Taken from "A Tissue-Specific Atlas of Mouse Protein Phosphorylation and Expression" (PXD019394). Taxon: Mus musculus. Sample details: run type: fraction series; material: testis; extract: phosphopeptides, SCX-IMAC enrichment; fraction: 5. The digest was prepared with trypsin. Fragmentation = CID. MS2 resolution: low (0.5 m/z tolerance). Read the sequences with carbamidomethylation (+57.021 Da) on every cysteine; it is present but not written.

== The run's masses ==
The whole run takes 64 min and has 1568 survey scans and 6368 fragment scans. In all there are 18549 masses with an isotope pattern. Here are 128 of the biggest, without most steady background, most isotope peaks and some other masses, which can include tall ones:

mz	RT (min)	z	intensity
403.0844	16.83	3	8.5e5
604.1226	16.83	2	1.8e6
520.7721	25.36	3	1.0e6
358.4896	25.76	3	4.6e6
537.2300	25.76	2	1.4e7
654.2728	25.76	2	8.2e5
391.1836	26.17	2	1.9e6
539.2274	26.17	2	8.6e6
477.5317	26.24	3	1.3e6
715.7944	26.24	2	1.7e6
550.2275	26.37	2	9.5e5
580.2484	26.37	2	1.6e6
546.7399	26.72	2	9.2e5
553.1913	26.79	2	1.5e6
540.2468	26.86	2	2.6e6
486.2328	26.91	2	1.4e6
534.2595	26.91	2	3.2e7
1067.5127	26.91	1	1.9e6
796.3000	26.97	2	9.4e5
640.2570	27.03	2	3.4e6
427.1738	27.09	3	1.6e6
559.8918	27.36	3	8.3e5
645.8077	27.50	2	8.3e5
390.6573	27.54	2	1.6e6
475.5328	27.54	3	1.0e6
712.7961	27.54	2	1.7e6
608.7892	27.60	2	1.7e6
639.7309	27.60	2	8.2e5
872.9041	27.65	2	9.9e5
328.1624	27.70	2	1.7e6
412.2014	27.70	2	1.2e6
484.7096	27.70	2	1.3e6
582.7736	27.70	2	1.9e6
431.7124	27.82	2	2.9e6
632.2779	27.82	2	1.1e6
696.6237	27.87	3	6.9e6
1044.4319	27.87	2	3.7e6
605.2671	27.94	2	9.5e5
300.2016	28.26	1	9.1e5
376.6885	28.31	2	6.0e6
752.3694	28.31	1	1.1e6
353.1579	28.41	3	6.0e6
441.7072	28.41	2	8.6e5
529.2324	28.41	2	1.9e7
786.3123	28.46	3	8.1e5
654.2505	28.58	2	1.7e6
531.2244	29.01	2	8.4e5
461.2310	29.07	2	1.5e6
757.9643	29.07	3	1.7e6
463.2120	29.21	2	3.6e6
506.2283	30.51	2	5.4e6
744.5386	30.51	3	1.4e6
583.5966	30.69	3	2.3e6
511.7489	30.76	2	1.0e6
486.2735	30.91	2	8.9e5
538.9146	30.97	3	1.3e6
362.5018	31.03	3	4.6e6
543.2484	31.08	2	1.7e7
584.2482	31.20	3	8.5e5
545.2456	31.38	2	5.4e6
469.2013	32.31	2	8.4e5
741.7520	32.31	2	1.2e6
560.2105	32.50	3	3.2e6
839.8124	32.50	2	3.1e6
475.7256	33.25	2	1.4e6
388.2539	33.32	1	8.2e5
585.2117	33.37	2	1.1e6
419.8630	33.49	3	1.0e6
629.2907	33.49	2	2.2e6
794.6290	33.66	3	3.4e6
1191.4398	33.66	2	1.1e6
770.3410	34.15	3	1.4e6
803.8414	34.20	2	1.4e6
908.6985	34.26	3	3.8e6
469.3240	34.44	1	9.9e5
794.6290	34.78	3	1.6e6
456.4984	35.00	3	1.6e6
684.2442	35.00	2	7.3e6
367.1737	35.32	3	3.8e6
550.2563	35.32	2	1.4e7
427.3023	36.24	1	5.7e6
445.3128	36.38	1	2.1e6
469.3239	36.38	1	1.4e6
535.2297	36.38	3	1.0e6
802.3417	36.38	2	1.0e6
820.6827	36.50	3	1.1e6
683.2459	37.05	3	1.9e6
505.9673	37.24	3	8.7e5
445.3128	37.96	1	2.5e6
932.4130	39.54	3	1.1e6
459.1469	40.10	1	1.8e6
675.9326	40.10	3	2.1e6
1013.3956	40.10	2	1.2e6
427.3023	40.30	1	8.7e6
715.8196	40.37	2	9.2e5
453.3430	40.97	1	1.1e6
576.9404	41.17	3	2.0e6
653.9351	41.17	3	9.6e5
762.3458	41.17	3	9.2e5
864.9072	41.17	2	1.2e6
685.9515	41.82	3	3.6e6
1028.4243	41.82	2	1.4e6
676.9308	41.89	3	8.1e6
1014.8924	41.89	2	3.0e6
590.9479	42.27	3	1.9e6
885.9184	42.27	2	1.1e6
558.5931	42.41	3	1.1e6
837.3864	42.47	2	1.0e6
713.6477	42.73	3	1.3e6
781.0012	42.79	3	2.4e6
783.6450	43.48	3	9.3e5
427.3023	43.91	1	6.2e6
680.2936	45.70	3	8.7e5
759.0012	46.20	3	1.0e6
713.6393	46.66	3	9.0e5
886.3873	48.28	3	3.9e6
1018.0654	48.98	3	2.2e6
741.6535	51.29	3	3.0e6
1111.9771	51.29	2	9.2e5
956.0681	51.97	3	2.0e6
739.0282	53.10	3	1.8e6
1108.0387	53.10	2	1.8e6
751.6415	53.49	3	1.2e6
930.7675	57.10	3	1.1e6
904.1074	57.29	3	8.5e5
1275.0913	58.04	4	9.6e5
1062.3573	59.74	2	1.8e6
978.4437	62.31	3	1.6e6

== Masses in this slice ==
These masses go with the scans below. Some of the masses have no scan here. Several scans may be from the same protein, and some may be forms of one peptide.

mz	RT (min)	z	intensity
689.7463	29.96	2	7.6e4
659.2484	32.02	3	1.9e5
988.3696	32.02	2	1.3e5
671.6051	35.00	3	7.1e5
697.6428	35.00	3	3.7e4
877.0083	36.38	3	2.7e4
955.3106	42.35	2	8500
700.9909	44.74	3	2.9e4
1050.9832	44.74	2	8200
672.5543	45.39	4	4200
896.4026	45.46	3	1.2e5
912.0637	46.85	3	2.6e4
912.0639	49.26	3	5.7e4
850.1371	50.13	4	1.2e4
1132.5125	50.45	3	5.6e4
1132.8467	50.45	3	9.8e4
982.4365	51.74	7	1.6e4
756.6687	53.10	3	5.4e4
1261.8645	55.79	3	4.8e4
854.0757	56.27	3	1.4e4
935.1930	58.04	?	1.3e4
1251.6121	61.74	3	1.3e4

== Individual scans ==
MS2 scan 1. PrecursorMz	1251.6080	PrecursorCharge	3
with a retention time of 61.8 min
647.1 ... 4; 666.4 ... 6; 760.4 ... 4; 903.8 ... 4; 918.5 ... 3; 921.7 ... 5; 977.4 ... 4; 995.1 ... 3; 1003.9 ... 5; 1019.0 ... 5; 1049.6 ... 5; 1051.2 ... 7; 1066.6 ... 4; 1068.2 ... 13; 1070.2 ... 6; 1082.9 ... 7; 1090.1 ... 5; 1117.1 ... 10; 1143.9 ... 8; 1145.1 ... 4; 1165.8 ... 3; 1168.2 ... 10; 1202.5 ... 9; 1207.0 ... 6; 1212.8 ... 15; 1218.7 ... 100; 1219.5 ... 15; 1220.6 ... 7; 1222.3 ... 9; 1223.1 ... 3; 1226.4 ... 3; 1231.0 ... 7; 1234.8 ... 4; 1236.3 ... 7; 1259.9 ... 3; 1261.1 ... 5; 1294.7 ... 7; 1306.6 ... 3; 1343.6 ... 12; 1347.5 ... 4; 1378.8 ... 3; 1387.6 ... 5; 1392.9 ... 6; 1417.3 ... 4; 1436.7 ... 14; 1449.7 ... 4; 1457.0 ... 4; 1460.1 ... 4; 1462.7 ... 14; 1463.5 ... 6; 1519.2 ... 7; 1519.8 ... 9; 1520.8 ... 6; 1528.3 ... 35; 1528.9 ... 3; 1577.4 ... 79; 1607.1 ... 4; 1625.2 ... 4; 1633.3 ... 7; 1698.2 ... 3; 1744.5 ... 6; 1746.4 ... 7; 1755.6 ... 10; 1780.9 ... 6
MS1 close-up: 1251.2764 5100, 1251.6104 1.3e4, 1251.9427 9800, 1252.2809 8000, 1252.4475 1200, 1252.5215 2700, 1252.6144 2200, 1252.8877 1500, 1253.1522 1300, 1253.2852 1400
Call: IQDEIPALSVSRPQTGLS(ph)FLGPEPEDLEDLYSR picked at isotope +1 (0.40); or IQDEIPALSVS(ph)RPQTGLSFLGPEPEDLEDLYSR picked at isotope +1 (0.30); or IQDEIPALSVSRPQT(ph)GLSFLGPEPEDLEDLYSR picked at isotope +1 (0.15)
Source protein: 26S proteasome regulatory subunit 6B (Psmc4, P54775)
Fragment matches (first sequence): 760.4 -> y13++ | 903.8 -> b17++ | 1066.6 -> b10 | 1068.2 -> b20-H3PO4++ | 1117.1 -> b20++ | 1218.7 -> precursor-H3PO4+++ | 1222.3 -> y21++ | 1294.7 -> y23-H3PO4++ | 1343.6 -> y23++ | 1436.7 -> y25++ or b27-H3PO4++ | 1462.7 -> y12 | 1463.5 -> y12 isotope | 1519.8 -> y13 | 1520.8 -> y13 isotope | 1528.3 -> y28-H3PO4++ or y27++ | 1577.4 -> y28++

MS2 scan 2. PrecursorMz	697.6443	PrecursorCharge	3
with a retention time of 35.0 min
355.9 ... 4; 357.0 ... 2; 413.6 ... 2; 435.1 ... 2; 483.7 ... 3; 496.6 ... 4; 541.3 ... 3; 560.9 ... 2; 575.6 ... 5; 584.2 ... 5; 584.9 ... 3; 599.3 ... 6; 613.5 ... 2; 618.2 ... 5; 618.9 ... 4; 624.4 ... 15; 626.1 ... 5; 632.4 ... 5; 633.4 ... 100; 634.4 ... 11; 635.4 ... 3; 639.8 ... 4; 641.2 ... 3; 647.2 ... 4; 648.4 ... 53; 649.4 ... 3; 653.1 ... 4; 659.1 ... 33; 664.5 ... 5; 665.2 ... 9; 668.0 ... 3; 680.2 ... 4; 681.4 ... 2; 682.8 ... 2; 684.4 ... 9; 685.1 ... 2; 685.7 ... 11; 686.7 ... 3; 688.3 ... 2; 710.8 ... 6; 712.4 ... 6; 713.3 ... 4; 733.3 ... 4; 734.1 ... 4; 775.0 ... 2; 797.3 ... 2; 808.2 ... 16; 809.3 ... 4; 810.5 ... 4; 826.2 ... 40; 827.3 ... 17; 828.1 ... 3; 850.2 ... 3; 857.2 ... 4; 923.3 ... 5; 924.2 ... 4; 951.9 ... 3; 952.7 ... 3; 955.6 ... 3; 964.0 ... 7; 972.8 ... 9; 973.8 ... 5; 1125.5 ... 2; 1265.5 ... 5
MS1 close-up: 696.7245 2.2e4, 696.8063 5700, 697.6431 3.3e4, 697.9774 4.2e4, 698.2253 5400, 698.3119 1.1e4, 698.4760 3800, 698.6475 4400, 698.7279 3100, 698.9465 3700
Call: SRS(ph)SQSLPSDSS(ph)PQLQVK (0.30); or S(ph)RSSQSLPSDSS(ph)PQLQVK (0.30); or SRSS(ph)QSLPSDSS(ph)PQLQVK (0.15); or SRS(ph)SQSLPSDS(ph)SPQLQVK (0.10); or none of these (0.15)
Source protein: Synaptojanin-1 (Synj1, D3Z656)
Fragment matches (first sequence): 483.7 -> y8++ | 541.3 -> y9++ | 584.2 -> y11-H3PO4++ | 624.4 -> y11-H2O++ | 626.1 -> b5 | 633.4 -> y11++ | 665.2 -> precursor-H3PO4+++ | 684.4 -> y13-H3PO4++ | 712.4 -> y6 | 733.3 -> y13++ | 797.3 -> y14++ | 808.2 -> b7-H2O | 810.5 -> b15-H3PO4++ | 826.2 -> b7 | 827.3 -> b7 isotope | 972.8 -> b17++ | 1125.5 -> b10 | 1265.5 -> y11

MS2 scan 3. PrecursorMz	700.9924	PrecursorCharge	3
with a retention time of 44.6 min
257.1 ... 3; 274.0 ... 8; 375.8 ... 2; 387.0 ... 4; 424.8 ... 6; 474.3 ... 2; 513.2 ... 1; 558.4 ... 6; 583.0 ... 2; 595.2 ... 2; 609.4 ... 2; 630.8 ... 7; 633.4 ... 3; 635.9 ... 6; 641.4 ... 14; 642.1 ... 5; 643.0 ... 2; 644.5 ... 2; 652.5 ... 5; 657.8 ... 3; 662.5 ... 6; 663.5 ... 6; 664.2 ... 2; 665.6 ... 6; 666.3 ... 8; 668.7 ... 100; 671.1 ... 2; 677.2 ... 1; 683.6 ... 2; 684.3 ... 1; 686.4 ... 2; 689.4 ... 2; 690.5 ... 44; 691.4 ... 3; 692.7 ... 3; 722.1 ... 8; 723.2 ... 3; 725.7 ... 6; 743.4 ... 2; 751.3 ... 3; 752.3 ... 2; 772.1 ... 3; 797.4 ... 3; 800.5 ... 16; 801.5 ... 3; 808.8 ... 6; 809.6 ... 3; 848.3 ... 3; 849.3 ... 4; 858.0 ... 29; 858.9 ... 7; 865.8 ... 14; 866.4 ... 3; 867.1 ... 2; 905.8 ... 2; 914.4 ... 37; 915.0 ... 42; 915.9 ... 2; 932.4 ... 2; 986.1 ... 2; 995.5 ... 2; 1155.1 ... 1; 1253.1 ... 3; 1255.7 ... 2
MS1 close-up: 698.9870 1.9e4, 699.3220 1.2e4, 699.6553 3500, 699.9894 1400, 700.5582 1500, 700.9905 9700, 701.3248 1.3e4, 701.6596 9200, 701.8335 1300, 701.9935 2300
Call: LCIDGYPS(ph)PAVS(ph)PAPLKR (0.99)
Source protein: Zinc finger, MYM domain containing 1 (Zmym1, Q3TJB1)
Fragment matches: 274.0 -> b2 | 375.8 -> y7-H3PO4++ | 387.0 -> b3 | 558.4 -> y10++ | 641.4 -> y12-H3PO4++ | 668.7 -> precursor-H3PO4+++ | 690.5 -> y12++ | 722.1 -> b6 | 723.2 -> b6 isotope | 751.3 -> y14-H3PO4++ | 800.5 -> y14++ | 808.8 -> y15-H3PO4++ | 848.3 -> y7 | 858.0 -> y15++ | 865.8 -> y16-H3PO4++ | 914.4 -> y16++

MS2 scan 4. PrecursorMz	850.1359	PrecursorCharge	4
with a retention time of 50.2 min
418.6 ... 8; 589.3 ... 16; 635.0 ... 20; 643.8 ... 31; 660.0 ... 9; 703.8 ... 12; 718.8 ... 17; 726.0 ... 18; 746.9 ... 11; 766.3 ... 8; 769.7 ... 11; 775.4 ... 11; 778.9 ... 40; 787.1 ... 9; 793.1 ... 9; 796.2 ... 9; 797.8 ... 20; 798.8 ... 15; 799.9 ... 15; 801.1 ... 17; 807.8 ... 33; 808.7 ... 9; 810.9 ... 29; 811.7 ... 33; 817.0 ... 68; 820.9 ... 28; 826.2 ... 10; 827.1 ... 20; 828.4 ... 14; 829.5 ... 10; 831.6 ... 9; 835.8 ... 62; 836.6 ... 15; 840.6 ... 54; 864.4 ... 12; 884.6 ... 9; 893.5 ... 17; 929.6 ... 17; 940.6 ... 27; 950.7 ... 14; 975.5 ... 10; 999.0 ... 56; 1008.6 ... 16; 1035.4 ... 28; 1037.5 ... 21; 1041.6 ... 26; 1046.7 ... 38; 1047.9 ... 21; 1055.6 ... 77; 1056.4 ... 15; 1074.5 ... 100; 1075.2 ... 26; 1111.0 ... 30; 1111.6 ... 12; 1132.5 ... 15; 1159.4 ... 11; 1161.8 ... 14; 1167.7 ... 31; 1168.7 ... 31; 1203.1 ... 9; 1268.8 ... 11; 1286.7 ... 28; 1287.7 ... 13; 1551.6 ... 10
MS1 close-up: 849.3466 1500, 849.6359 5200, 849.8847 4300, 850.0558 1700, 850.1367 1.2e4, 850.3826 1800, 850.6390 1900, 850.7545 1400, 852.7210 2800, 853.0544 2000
Call: GYES(ph)PTLSKDYEGYPASAIPDVQEEDTVVR picked at isotope +2 (0.50); or GY(ph)ESPTLSKDYEGYPASAIPDVQEEDTVVR picked at isotope +2 (0.25); or GYESPTLS(ph)KDYEGYPASAIPDVQEEDTVVR picked at isotope +2 (0.05); or none of these (0.20)
Source protein: Beta-gamma crystallin domain containing 3 (Crybg3, A0A338P6N4), if the peptide is right
Fragment matches (first sequence): 589.3 -> y5 | 643.8 -> y11++ | 726.0 -> b12++ | 787.1 -> b14-H3PO4++ | 828.4 -> b7 | 835.8 -> b14++ or b15-H3PO4++ | 884.6 -> b15++ | 975.5 -> y8 | 999.0 -> b18++ | 1046.7 -> b19-H2O++ | 1055.6 -> b19++ | 1074.5 -> y9 | 1161.8 -> b21++ | 1286.7 -> y11 | 1287.7 -> y11 isotope

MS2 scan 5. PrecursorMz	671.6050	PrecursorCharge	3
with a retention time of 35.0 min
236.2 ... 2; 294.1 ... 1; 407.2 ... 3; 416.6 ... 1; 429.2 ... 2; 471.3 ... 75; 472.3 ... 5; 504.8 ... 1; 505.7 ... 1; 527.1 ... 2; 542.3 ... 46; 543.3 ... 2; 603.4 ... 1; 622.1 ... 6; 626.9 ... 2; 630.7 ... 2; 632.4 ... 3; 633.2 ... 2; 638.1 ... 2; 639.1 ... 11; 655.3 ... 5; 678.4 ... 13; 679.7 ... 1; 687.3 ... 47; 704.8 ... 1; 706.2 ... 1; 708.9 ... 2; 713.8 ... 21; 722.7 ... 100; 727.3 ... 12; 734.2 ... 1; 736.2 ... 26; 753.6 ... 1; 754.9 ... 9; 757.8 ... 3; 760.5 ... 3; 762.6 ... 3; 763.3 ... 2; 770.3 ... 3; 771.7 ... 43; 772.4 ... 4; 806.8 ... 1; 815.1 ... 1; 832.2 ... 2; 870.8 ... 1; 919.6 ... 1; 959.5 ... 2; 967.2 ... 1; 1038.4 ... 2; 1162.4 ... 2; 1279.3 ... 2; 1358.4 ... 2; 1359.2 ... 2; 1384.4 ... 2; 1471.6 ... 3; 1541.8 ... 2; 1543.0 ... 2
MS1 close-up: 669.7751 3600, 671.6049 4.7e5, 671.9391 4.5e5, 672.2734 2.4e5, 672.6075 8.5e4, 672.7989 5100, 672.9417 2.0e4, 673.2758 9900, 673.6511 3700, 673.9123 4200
Call: HS(ph)SLPTES(ph)DEDIAPAQR (0.60); or HSS(ph)LPTES(ph)DEDIAPAQR (0.35)
Source protein: AP-3 complex subunit delta-1 (Ap3d1, O54774)
Fragment matches (first sequence): 236.2 -> y4++ | 294.1 -> b3-H3PO4 | 407.2 -> b4-H3PO4 | 471.3 -> y4 | 472.3 -> y4 isotope | 542.3 -> y5 | 543.3 -> y5 isotope | 622.1 -> b10++ | 639.1 -> precursor-H3PO4+++ | 655.3 -> y6 | 687.3 -> b12-H3PO4++ | 722.7 -> b13-H3PO4++ | 727.3 -> b12-H2O++ | 736.2 -> b12++ | 754.9 -> y13++ | 770.3 -> y7 | 771.7 -> b13++ | 832.2 -> b7 | 1358.4 -> b11 | 1359.2 -> b11 isotope | 1471.6 -> b12

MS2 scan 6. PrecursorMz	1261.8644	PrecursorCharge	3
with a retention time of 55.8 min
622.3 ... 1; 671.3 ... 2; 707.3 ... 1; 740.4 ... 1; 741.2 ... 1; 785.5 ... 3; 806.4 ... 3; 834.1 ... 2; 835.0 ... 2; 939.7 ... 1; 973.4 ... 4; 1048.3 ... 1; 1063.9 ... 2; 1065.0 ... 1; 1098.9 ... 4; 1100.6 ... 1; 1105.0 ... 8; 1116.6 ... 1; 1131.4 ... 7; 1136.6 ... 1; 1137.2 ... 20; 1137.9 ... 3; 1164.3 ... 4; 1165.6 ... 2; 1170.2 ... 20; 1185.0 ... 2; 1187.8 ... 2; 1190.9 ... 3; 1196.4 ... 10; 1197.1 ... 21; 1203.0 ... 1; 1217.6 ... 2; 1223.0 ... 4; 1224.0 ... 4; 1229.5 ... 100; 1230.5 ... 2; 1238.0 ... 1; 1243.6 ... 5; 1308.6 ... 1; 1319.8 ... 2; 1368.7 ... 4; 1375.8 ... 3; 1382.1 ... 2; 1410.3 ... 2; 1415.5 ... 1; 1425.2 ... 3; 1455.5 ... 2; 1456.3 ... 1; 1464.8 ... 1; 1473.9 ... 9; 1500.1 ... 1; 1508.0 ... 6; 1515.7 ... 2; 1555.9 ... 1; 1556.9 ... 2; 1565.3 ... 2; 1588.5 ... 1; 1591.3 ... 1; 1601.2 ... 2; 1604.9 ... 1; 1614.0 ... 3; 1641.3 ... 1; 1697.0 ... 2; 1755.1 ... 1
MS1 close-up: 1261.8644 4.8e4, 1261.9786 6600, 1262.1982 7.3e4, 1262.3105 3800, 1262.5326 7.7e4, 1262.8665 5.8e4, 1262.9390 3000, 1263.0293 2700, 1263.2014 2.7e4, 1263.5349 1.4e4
Call: IYPLALS(ph)PIYEDDSSQEDVLS(ph)SEVS(ph)PGHHGSSK (0.20); or IYPLALS(ph)PIYEDDSS(ph)QEDVLSSEVS(ph)PGHHGSSK (0.15); or IYPLALS(ph)PIYEDDSSQEDVLSS(ph)EVS(ph)PGHHGSSK (0.15); or IYPLALS(ph)PIYEDDS(ph)SQEDVLSSEVS(ph)PGHHGSSK (0.05); or none of these (0.45)
Source protein: Beta-gamma crystallin domain containing 3 (Crybg3, A0A338P6N4), if the peptide is right
Fragment matches (first sequence): 806.4 -> y8 | 973.4 -> y9 | 1063.9 -> y19++ | 1105.0 -> y30-H3PO4+++ | 1137.2 -> y31-H3PO4+++ | 1170.2 -> y31+++ | 1223.0 -> y22++ | 1229.5 -> precursor-H3PO4+++ | 1319.8 -> y24-H3PO4++ | 1368.7 -> y24++ | 1473.9 -> y26++ | 1508.0 -> y27-H3PO4++ | 1614.0 -> y28++

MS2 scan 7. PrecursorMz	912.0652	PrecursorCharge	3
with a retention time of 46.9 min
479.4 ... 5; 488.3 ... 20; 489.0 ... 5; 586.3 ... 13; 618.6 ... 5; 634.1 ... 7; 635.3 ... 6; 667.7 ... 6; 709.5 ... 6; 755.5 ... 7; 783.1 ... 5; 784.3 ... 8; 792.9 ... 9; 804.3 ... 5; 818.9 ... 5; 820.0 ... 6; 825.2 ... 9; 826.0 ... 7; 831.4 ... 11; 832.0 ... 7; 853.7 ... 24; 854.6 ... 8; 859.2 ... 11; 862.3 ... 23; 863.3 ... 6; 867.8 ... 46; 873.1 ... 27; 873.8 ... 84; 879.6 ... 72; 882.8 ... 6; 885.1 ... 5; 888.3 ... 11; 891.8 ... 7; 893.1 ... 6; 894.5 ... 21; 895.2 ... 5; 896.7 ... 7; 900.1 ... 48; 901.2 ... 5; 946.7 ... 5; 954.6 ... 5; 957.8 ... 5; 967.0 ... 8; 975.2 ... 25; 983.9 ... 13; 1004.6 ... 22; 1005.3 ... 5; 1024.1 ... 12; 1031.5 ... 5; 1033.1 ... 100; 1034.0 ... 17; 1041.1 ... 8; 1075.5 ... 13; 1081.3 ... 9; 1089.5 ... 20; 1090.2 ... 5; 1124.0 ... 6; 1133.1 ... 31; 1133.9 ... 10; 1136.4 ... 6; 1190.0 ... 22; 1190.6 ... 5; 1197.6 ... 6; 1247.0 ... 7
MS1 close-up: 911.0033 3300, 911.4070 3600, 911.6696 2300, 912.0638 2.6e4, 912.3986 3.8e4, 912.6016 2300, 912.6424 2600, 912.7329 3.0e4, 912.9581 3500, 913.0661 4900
Call: ELLNSLGGESS(ph)GGTT(ph)PVGSFHTEAAR (0.50); or ELLNSLGGESS(ph)GGT(ph)TPVGSFHTEAAR (0.20); or ELLNSLGGESSGGT(ph)T(ph)PVGSFHTEAAR (0.15); or ELLNSLGGES(ph)SGGTT(ph)PVGSFHTEAAR (0.05)
Source protein: Rho guanine nucleotide exchange factor 11 (Arhgef11, Q68FM7)
Fragment matches (first sequence): 488.3 -> y9++ | 586.3 -> y11++ | 784.3 -> y15++ or b8 | 818.9 -> y16-H3PO4++ | 862.3 -> y17-H3PO4++ | 867.8 -> y16++ | 879.6 -> precursor-H3PO4+++ | 900.1 -> b18-H2O++ | 983.9 -> y20-H3PO4++ | 1004.6 -> y19++ | 1024.1 -> y20-H2O++ | 1033.1 -> y20++ | 1089.5 -> y21++ | 1133.1 -> y22++ | 1190.0 -> y23++ | 1197.6 -> y24-H3PO4++

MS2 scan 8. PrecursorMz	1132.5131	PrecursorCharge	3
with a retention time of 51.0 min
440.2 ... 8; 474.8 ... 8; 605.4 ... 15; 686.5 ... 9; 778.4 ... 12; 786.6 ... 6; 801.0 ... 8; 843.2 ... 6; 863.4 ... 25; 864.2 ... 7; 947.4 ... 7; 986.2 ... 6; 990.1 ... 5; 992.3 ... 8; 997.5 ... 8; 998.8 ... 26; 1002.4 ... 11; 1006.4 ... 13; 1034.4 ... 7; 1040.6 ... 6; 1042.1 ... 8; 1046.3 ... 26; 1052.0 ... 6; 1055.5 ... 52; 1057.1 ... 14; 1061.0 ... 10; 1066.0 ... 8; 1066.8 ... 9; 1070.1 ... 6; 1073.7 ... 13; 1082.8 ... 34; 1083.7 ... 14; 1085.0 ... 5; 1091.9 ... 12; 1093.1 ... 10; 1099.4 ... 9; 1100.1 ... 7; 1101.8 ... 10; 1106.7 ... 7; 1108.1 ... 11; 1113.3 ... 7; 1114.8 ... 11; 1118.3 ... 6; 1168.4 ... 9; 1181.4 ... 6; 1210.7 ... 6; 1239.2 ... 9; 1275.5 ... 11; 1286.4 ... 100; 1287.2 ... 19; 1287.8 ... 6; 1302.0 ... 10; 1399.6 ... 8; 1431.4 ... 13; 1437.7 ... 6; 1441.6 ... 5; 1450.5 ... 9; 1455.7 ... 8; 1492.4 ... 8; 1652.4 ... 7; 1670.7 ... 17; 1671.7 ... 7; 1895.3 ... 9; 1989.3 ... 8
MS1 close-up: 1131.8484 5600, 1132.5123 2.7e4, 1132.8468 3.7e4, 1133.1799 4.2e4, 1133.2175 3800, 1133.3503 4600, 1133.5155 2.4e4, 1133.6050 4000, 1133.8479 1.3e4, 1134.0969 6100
Call: GYES(ph)PTLSKDYEGYPASAIPDVQEEDTVVR (0.35); or GYESPTLS(ph)KDYEGYPASAIPDVQEEDTVVR (0.15); or GYESPT(ph)LSKDYEGYPASAIPDVQEEDTVVR (0.10); or none of these (0.40)
Source protein: Beta-gamma crystallin domain containing 3 (Crybg3, A0A338P6N4), if the peptide is right
Fragment matches (first sequence): 863.4 -> y16++ | 990.1 -> b18-H2O++ | 998.8 -> b18++ | 1006.4 -> b19-H3PO4++ | 1055.5 -> b19++ | 1100.1 -> precursor-H3PO4+++ | 1275.5 -> b23++ or y23-H2O++ | 1286.4 -> y11 | 1399.6 -> y12 | 1431.4 -> y26-H2O++ | 1450.5 -> b12 | 1670.7 -> b14 | 1671.7 -> b14 isotope

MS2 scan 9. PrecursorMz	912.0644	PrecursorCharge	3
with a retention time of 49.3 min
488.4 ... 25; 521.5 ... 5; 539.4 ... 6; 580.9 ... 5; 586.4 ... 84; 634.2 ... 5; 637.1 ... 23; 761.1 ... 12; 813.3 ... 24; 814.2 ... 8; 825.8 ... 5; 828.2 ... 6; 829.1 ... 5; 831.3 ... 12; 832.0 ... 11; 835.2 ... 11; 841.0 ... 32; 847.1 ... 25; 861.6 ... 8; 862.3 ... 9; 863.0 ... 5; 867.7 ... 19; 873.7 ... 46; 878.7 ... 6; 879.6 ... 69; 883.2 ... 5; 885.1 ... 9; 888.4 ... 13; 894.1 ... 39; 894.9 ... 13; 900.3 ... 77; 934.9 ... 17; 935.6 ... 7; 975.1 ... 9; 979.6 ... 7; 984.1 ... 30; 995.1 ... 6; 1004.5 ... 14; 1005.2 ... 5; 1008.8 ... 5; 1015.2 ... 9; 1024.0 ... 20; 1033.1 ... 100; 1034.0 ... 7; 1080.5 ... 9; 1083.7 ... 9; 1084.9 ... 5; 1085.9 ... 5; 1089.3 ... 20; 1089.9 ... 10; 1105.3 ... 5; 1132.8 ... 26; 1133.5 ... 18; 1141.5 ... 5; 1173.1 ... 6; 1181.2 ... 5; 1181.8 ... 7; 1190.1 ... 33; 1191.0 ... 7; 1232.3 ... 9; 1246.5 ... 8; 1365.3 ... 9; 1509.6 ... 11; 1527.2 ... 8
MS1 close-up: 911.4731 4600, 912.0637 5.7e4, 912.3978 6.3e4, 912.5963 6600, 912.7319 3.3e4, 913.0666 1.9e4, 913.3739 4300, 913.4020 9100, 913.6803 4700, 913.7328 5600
Call: ELLNSLGGESS(ph)GGTT(ph)PVGSFHTEAAR (0.20); or ELLNSLGGESS(ph)GGT(ph)TPVGSFHTEAAR (0.20); or ELLNSLGGES(ph)S(ph)GGTTPVGSFHTEAAR (0.20); or ELLNSLGGES(ph)SGGTT(ph)PVGSFHTEAAR (0.10); or none of these (0.30)
Source protein: Rho guanine nucleotide exchange factor 11 (Arhgef11, Q68FM7), if the peptide is right
Fragment matches (first sequence): 488.4 -> y9++ | 539.4 -> b5-H2O | 586.4 -> y11++ | 813.3 -> y7-H2O | 814.2 -> y7-H2O isotope | 862.3 -> y17-H3PO4++ | 867.7 -> y16++ | 879.6 -> precursor-H3PO4+++ | 984.1 -> y20-H3PO4++ | 1004.5 -> y19++ | 1024.0 -> y20-H2O++ | 1033.1 -> y20++ | 1080.5 -> y21-H2O++ | 1089.3 -> y21++ | 1132.8 -> y22++ | 1181.2 -> y23-H2O++ | 1190.1 -> y23++ | 1246.5 -> y24++

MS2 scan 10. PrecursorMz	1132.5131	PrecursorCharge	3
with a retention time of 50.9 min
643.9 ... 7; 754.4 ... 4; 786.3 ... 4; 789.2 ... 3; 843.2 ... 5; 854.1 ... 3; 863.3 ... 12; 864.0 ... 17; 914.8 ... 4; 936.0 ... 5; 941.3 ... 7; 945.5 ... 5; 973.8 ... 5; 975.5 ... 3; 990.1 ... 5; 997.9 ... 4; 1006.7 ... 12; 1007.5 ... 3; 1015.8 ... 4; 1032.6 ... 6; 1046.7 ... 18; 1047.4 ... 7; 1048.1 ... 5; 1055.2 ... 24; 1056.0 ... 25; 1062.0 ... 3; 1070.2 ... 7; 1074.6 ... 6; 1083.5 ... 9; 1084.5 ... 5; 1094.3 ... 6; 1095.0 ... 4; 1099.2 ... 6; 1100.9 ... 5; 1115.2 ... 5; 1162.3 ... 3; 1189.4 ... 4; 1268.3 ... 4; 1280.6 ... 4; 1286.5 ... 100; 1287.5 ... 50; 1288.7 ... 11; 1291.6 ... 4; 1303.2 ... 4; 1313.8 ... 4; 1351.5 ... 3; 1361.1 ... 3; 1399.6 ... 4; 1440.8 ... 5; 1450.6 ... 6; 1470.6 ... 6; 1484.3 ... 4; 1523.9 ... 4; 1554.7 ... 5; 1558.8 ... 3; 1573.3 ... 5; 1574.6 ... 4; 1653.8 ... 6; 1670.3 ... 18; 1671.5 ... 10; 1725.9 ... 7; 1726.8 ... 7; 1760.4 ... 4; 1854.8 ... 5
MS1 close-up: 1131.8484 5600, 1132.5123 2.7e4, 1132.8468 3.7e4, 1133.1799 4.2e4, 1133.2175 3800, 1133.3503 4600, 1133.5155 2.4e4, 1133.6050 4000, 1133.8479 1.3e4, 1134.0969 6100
Call: GYES(ph)PTLSKDYEGYPASAIPDVQEEDTVVR (0.65); or GYESPTLS(ph)KDYEGYPASAIPDVQEEDTVVR (0.15); or GYESPT(ph)LSKDYEGYPASAIPDVQEEDTVVR (0.10)
Source protein: Beta-gamma crystallin domain containing 3 (Crybg3, A0A338P6N4)
Fragment matches (first sequence): 754.4 -> b13++ | 863.3 -> y16++ | 975.5 -> y8 | 1006.7 -> b19-H3PO4++ | 1046.7 -> b19-H2O++ | 1055.2 -> b20-H3PO4++ | 1074.6 -> y9 | 1162.3 -> b22-H3PO4++ | 1189.4 -> y10 | 1286.5 -> y11 | 1287.5 -> y11 isotope | 1399.6 -> y12 | 1450.6 -> b12 | 1470.6 -> y13 | 1523.9 -> y27++ | 1725.9 -> y16 | 1726.8 -> y16 isotope

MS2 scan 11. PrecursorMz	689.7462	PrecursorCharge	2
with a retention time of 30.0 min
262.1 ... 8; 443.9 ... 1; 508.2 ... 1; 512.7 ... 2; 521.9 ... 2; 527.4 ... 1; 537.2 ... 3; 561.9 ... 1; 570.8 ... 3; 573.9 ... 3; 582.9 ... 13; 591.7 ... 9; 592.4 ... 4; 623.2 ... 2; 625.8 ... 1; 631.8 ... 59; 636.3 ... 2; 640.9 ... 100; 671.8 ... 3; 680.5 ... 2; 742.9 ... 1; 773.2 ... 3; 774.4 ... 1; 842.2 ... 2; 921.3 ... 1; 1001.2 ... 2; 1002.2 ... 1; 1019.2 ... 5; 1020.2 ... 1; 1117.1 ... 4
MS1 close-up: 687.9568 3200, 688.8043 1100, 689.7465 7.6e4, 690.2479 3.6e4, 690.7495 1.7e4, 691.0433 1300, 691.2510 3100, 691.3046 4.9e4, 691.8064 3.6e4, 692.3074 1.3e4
Call: S(ph)ASS(ph)LHVCDSR (0.70); or S(ph)AS(ph)SLHVCDSR (0.20); or SAS(ph)S(ph)LHVCDSR (0.10)
Source protein: Serine and arginine-rich splicing factor 11 (Srsf11, F6RDI8)
Fragment matches (first sequence): 262.1 -> y2 | 508.2 -> b5-H3PO4 | 537.2 -> y4 | 570.8 -> y9++ | 636.3 -> y5 | 640.9 -> precursor-H3PO4++ | 773.2 -> y6 | 774.4 -> y6 isotope | 842.2 -> b7 | 1019.2 -> b9-H3PO4 | 1020.2 -> b9-H3PO4 isotope | 1117.1 -> b9

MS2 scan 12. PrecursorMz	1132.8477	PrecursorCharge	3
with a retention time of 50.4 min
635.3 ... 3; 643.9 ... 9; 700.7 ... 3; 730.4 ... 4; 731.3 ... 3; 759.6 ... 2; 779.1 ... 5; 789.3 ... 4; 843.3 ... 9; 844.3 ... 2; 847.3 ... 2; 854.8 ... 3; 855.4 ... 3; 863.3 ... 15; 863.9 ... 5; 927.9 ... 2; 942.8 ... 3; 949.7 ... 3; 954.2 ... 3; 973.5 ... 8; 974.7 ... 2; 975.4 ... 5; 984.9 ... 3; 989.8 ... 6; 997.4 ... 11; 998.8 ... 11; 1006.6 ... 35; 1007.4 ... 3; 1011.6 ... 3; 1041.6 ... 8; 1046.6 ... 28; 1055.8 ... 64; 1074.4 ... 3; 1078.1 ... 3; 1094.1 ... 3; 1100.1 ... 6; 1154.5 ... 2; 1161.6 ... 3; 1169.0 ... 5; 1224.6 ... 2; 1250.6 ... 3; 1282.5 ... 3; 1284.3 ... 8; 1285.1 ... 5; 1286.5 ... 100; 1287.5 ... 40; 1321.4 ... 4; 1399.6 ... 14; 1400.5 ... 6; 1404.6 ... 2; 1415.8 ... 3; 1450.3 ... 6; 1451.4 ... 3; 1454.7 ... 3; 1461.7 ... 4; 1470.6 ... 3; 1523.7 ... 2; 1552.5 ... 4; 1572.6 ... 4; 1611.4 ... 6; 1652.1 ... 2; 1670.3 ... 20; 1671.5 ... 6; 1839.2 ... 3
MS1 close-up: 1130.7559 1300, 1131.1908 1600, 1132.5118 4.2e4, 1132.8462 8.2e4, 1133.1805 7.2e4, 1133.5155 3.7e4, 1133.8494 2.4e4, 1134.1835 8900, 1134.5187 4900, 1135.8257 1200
Call: GYES(ph)PTLSKDYEGYPASAIPDVQEEDTVVR picked at isotope +1 (0.50); or GYESPTLS(ph)KDYEGYPASAIPDVQEEDTVVR picked at isotope +1 (0.35); or none of these (0.15)
Source protein: Beta-gamma crystallin domain containing 3 (Crybg3, A0A338P6N4)
Fragment matches (first sequence): 643.9 -> y11++ | 730.4 -> b7-H3PO4 | 847.3 -> y7 | 863.3 -> y16++ | 949.7 -> b18-H3PO4++ | 973.5 -> y18++ | 975.4 -> y8 | 998.8 -> b18++ | 1006.6 -> b19-H3PO4++ | 1046.6 -> b19-H2O++ | 1055.8 -> b19++ | 1074.4 -> y9 | 1161.6 -> b21++ | 1286.5 -> y11 | 1287.5 -> y11 isotope | 1321.4 -> b11 | 1399.6 -> y12 | 1400.5 -> y12 isotope | 1461.7 -> b26++ | 1523.7 -> y27++ | 1572.6 -> b14-H3PO4

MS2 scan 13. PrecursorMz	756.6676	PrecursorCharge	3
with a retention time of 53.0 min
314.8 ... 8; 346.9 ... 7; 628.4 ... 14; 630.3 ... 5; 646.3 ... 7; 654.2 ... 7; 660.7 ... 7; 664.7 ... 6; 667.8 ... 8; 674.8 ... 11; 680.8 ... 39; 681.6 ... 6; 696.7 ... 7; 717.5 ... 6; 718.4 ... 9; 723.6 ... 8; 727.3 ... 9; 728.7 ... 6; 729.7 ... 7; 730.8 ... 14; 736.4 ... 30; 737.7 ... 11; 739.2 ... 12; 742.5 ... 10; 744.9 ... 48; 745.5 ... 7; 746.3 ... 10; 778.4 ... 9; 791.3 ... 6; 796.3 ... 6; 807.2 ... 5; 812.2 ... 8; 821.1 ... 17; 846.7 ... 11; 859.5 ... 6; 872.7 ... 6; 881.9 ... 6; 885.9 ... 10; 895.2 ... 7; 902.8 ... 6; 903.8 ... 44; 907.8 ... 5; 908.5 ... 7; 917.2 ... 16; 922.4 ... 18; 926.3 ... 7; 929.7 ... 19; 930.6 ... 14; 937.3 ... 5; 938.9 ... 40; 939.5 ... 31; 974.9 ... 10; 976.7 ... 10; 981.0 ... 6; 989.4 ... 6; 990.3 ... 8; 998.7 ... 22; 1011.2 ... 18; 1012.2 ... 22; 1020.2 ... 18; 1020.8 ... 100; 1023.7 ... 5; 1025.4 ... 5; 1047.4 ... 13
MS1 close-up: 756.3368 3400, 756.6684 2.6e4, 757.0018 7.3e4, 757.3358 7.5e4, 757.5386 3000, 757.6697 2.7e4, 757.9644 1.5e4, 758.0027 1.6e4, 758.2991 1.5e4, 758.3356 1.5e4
Call: unidentified

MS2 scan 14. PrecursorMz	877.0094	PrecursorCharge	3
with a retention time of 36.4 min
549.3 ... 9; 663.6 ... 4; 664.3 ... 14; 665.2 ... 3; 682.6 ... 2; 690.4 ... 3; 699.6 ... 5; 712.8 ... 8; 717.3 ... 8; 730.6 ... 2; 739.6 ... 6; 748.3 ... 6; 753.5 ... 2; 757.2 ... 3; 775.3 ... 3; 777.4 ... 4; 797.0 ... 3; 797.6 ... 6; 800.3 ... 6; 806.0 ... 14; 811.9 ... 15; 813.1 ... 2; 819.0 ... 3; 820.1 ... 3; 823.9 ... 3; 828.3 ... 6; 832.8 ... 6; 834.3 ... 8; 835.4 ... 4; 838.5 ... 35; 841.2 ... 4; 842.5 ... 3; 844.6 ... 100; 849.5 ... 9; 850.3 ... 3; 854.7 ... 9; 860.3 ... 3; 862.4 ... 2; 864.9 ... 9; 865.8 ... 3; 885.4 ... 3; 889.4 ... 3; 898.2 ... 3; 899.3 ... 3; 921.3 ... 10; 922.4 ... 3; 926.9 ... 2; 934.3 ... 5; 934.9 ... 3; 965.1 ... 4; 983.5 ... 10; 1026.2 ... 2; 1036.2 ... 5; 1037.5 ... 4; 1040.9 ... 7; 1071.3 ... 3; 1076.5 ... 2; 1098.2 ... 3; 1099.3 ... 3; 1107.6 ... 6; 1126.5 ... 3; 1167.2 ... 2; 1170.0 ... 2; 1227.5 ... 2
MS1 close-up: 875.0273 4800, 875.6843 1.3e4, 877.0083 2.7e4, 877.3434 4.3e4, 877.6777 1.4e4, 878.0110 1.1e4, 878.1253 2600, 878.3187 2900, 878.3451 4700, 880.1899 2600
Call: T(ph)CEGRLSVDS(ph)QEADSGLDSGTER (0.65); or TCEGRLS(ph)VDS(ph)QEADSGLDSGTER (0.30)
Source protein: Rho guanine nucleotide exchange factor 11 (Arhgef11, Q68FM7)
Fragment matches (first sequence): 549.3 -> y5 | 664.3 -> y6 | 665.2 -> y6 isotope | 712.8 -> b12-H3PO4++ | 777.4 -> y7 | 806.0 -> b14-H3PO4++ | 834.3 -> y8 | 835.4 -> y8 isotope | 844.6 -> precursor-H3PO4+++ | 849.5 -> b15-H3PO4++ | 854.7 -> b14++ | 885.4 -> b8-H3PO4 | 921.3 -> y9 | 922.4 -> y9 isotope | 983.5 -> b8 or b17++ | 1107.6 -> y11

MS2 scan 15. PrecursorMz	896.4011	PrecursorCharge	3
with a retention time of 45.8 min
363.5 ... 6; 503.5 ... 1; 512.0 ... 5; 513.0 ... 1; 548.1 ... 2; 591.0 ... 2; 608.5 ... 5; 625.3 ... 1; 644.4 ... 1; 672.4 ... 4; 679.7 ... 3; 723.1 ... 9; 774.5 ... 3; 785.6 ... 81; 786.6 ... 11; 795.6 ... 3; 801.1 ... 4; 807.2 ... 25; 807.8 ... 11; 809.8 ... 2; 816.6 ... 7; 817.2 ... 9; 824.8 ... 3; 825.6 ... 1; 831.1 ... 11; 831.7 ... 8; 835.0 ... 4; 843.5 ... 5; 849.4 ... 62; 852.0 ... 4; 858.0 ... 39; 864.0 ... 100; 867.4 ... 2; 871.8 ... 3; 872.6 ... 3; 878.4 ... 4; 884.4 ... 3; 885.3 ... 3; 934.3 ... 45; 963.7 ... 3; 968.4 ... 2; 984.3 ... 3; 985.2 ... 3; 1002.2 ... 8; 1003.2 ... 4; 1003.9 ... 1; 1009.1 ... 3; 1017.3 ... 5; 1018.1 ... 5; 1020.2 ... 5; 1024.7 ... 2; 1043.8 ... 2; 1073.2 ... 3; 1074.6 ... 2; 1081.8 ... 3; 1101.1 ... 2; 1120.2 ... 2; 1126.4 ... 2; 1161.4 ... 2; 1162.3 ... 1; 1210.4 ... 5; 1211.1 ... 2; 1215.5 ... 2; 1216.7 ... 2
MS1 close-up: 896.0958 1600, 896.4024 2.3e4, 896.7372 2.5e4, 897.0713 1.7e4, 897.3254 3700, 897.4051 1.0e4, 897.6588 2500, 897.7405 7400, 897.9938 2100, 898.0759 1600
Call: TS(ph)PCQS(ph)PTVPEYSAPSLPIRPSR (0.85); or T(ph)SPCQS(ph)PTVPEYSAPSLPIRPSR (0.15)
Source protein: Synaptojanin-1 (Synj1, D3Z656)
Fragment matches (first sequence): 512.0 -> y9++ | 672.4 -> y12++ | 723.1 -> b6-H3PO4 | 785.6 -> y14++ | 807.2 -> y21+++ | 835.0 -> y15++ | 864.0 -> precursor-H3PO4+++ | 934.3 -> y17++ | 968.4 -> y18-H3PO4++ | 1002.2 -> b8-NH3 | 1003.2 -> b8-NH3 isotope | 1081.8 -> y19++ | 1210.4 -> y21++

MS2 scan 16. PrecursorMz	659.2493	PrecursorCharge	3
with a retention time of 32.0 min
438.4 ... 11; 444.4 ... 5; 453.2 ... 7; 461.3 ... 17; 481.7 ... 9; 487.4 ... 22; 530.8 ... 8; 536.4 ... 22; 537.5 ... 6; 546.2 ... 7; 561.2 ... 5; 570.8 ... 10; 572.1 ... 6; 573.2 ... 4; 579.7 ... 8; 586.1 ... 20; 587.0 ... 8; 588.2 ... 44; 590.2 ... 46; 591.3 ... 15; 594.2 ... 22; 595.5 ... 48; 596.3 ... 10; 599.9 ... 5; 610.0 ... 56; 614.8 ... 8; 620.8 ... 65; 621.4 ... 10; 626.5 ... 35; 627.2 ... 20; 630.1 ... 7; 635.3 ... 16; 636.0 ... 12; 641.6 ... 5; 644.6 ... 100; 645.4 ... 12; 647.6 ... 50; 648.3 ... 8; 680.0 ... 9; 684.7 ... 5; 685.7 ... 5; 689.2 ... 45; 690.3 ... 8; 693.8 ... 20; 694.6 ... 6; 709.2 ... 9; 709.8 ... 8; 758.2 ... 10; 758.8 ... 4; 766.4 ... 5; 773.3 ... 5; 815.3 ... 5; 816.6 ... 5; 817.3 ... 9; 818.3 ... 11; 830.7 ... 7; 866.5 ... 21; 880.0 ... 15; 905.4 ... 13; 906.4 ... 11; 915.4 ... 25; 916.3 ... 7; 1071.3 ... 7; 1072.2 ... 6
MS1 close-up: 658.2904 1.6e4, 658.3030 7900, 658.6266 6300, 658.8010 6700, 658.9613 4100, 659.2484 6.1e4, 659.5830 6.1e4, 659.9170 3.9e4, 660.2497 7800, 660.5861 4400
Call: GQLHGS(ph)S(ph)DESEVENEAK (0.99)
Source protein: U3 small nucleolar RNA-associated protein 18 homolog (Utp18, Q5SSI6)
Fragment matches: 453.2 -> y8++ | 461.3 -> y4 | 487.4 -> b9-H3PO4++ | 530.8 -> b10-H3PO4++ | 536.4 -> b9++ | 570.8 -> b10-H2O++ | 579.7 -> b10++ | 590.2 -> y5 | 591.3 -> y5 isotope | 595.5 -> b11-H3PO4++ | 610.0 -> y11-H3PO4++ | 626.5 -> precursor-H3PO4+++ | 635.3 -> b11-H2O++ | 644.6 -> b11++ or b12-H3PO4++ | 689.2 -> y6 | 690.3 -> y6 isotope | 693.8 -> b12++ | 709.2 -> b13-H3PO4++ | 758.2 -> b13++ | 766.4 -> b14-H3PO4++ | 815.3 -> b14++ | 818.3 -> y7 | 866.5 -> b16-H3PO4++ | 880.0 -> b15++ | 905.4 -> y8 | 915.4 -> b16++ | 1071.3 -> b9

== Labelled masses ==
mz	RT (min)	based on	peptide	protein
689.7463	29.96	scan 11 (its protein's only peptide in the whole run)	S(ph)ASS(ph)LHVCDSR (site uncertain)	Srsf11 (rests on one peptide)
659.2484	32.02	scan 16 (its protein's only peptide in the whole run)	GQLHGS(ph)S(ph)DESEVENEAK	Utp18 (rests on one peptide)
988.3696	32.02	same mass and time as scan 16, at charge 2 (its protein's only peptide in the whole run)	GQLHGS(ph)S(ph)DESEVENEAK	Utp18 (rests on one peptide)
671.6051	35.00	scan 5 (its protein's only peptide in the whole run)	HS(ph)SLPTES(ph)DEDIAPAQR (site uncertain)	Ap3d1 (rests on one peptide)
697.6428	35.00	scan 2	SRS(ph)SQSLPSDSS(ph)PQLQVK (site uncertain)	Synj1
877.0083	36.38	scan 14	T(ph)CEGRLSVDS(ph)QEADSGLDSGTER (site uncertain)	Arhgef11
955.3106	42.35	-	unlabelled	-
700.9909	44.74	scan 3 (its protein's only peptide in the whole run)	LCIDGYPS(ph)PAVS(ph)PAPLKR	Zmym1 (rests on one peptide)
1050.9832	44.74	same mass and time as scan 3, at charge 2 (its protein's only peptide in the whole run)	LCIDGYPS(ph)PAVS(ph)PAPLKR	Zmym1 (rests on one peptide)
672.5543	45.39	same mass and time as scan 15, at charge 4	TS(ph)PCQS(ph)PTVPEYSAPSLPIRPSR (site uncertain)	Synj1
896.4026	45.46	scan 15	TS(ph)PCQS(ph)PTVPEYSAPSLPIRPSR (site uncertain)	Synj1
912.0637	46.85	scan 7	ELLNSLGGESS(ph)GGTT(ph)PVGSFHTEAAR (site uncertain)	Arhgef11
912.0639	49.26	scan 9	ELLNSLGGESS(ph)GGTT(ph)PVGSFHTEAAR (only a guess)	Arhgef11, if the peptide is right
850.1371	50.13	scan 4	GYES(ph)PTLSKDYEGYPASAIPDVQEEDTVVR picked at isotope +2 (only a guess)	Crybg3, if the peptide is right
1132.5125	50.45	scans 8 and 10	GYES(ph)PTLSKDYEGYPASAIPDVQEEDTVVR (site uncertain)	Crybg3
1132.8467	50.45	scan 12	GYES(ph)PTLSKDYEGYPASAIPDVQEEDTVVR picked at isotope +1 (site uncertain)	Crybg3
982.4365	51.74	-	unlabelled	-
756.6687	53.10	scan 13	unlabelled	-
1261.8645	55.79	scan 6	IYPLALS(ph)PIYEDDSSQEDVLS(ph)SEVS(ph)PGHHGSSK (only a guess)	Crybg3, if the peptide is right
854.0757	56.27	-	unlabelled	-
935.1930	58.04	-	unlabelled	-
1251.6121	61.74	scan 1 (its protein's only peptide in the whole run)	IQDEIPALSVSRPQTGLS(ph)FLGPEPEDLEDLYSR picked at isotope +1 (site uncertain)	Psmc4 (rests on one peptide)

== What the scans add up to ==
- Scans 2 and 15: 2 peptides of Synaptojanin-1 (Synj1, D3Z656). These scans cover residues 1088-1110 and 1328-1345 of its 1607 residues.
- Scans 7 and 14: 2 peptides of Rho guanine nucleotide exchange factor 11 (Arhgef11, Q68FM7). These scans cover residues 247-269 and 1478-1503 of its 1552 residues. Scan 9 may belong here too.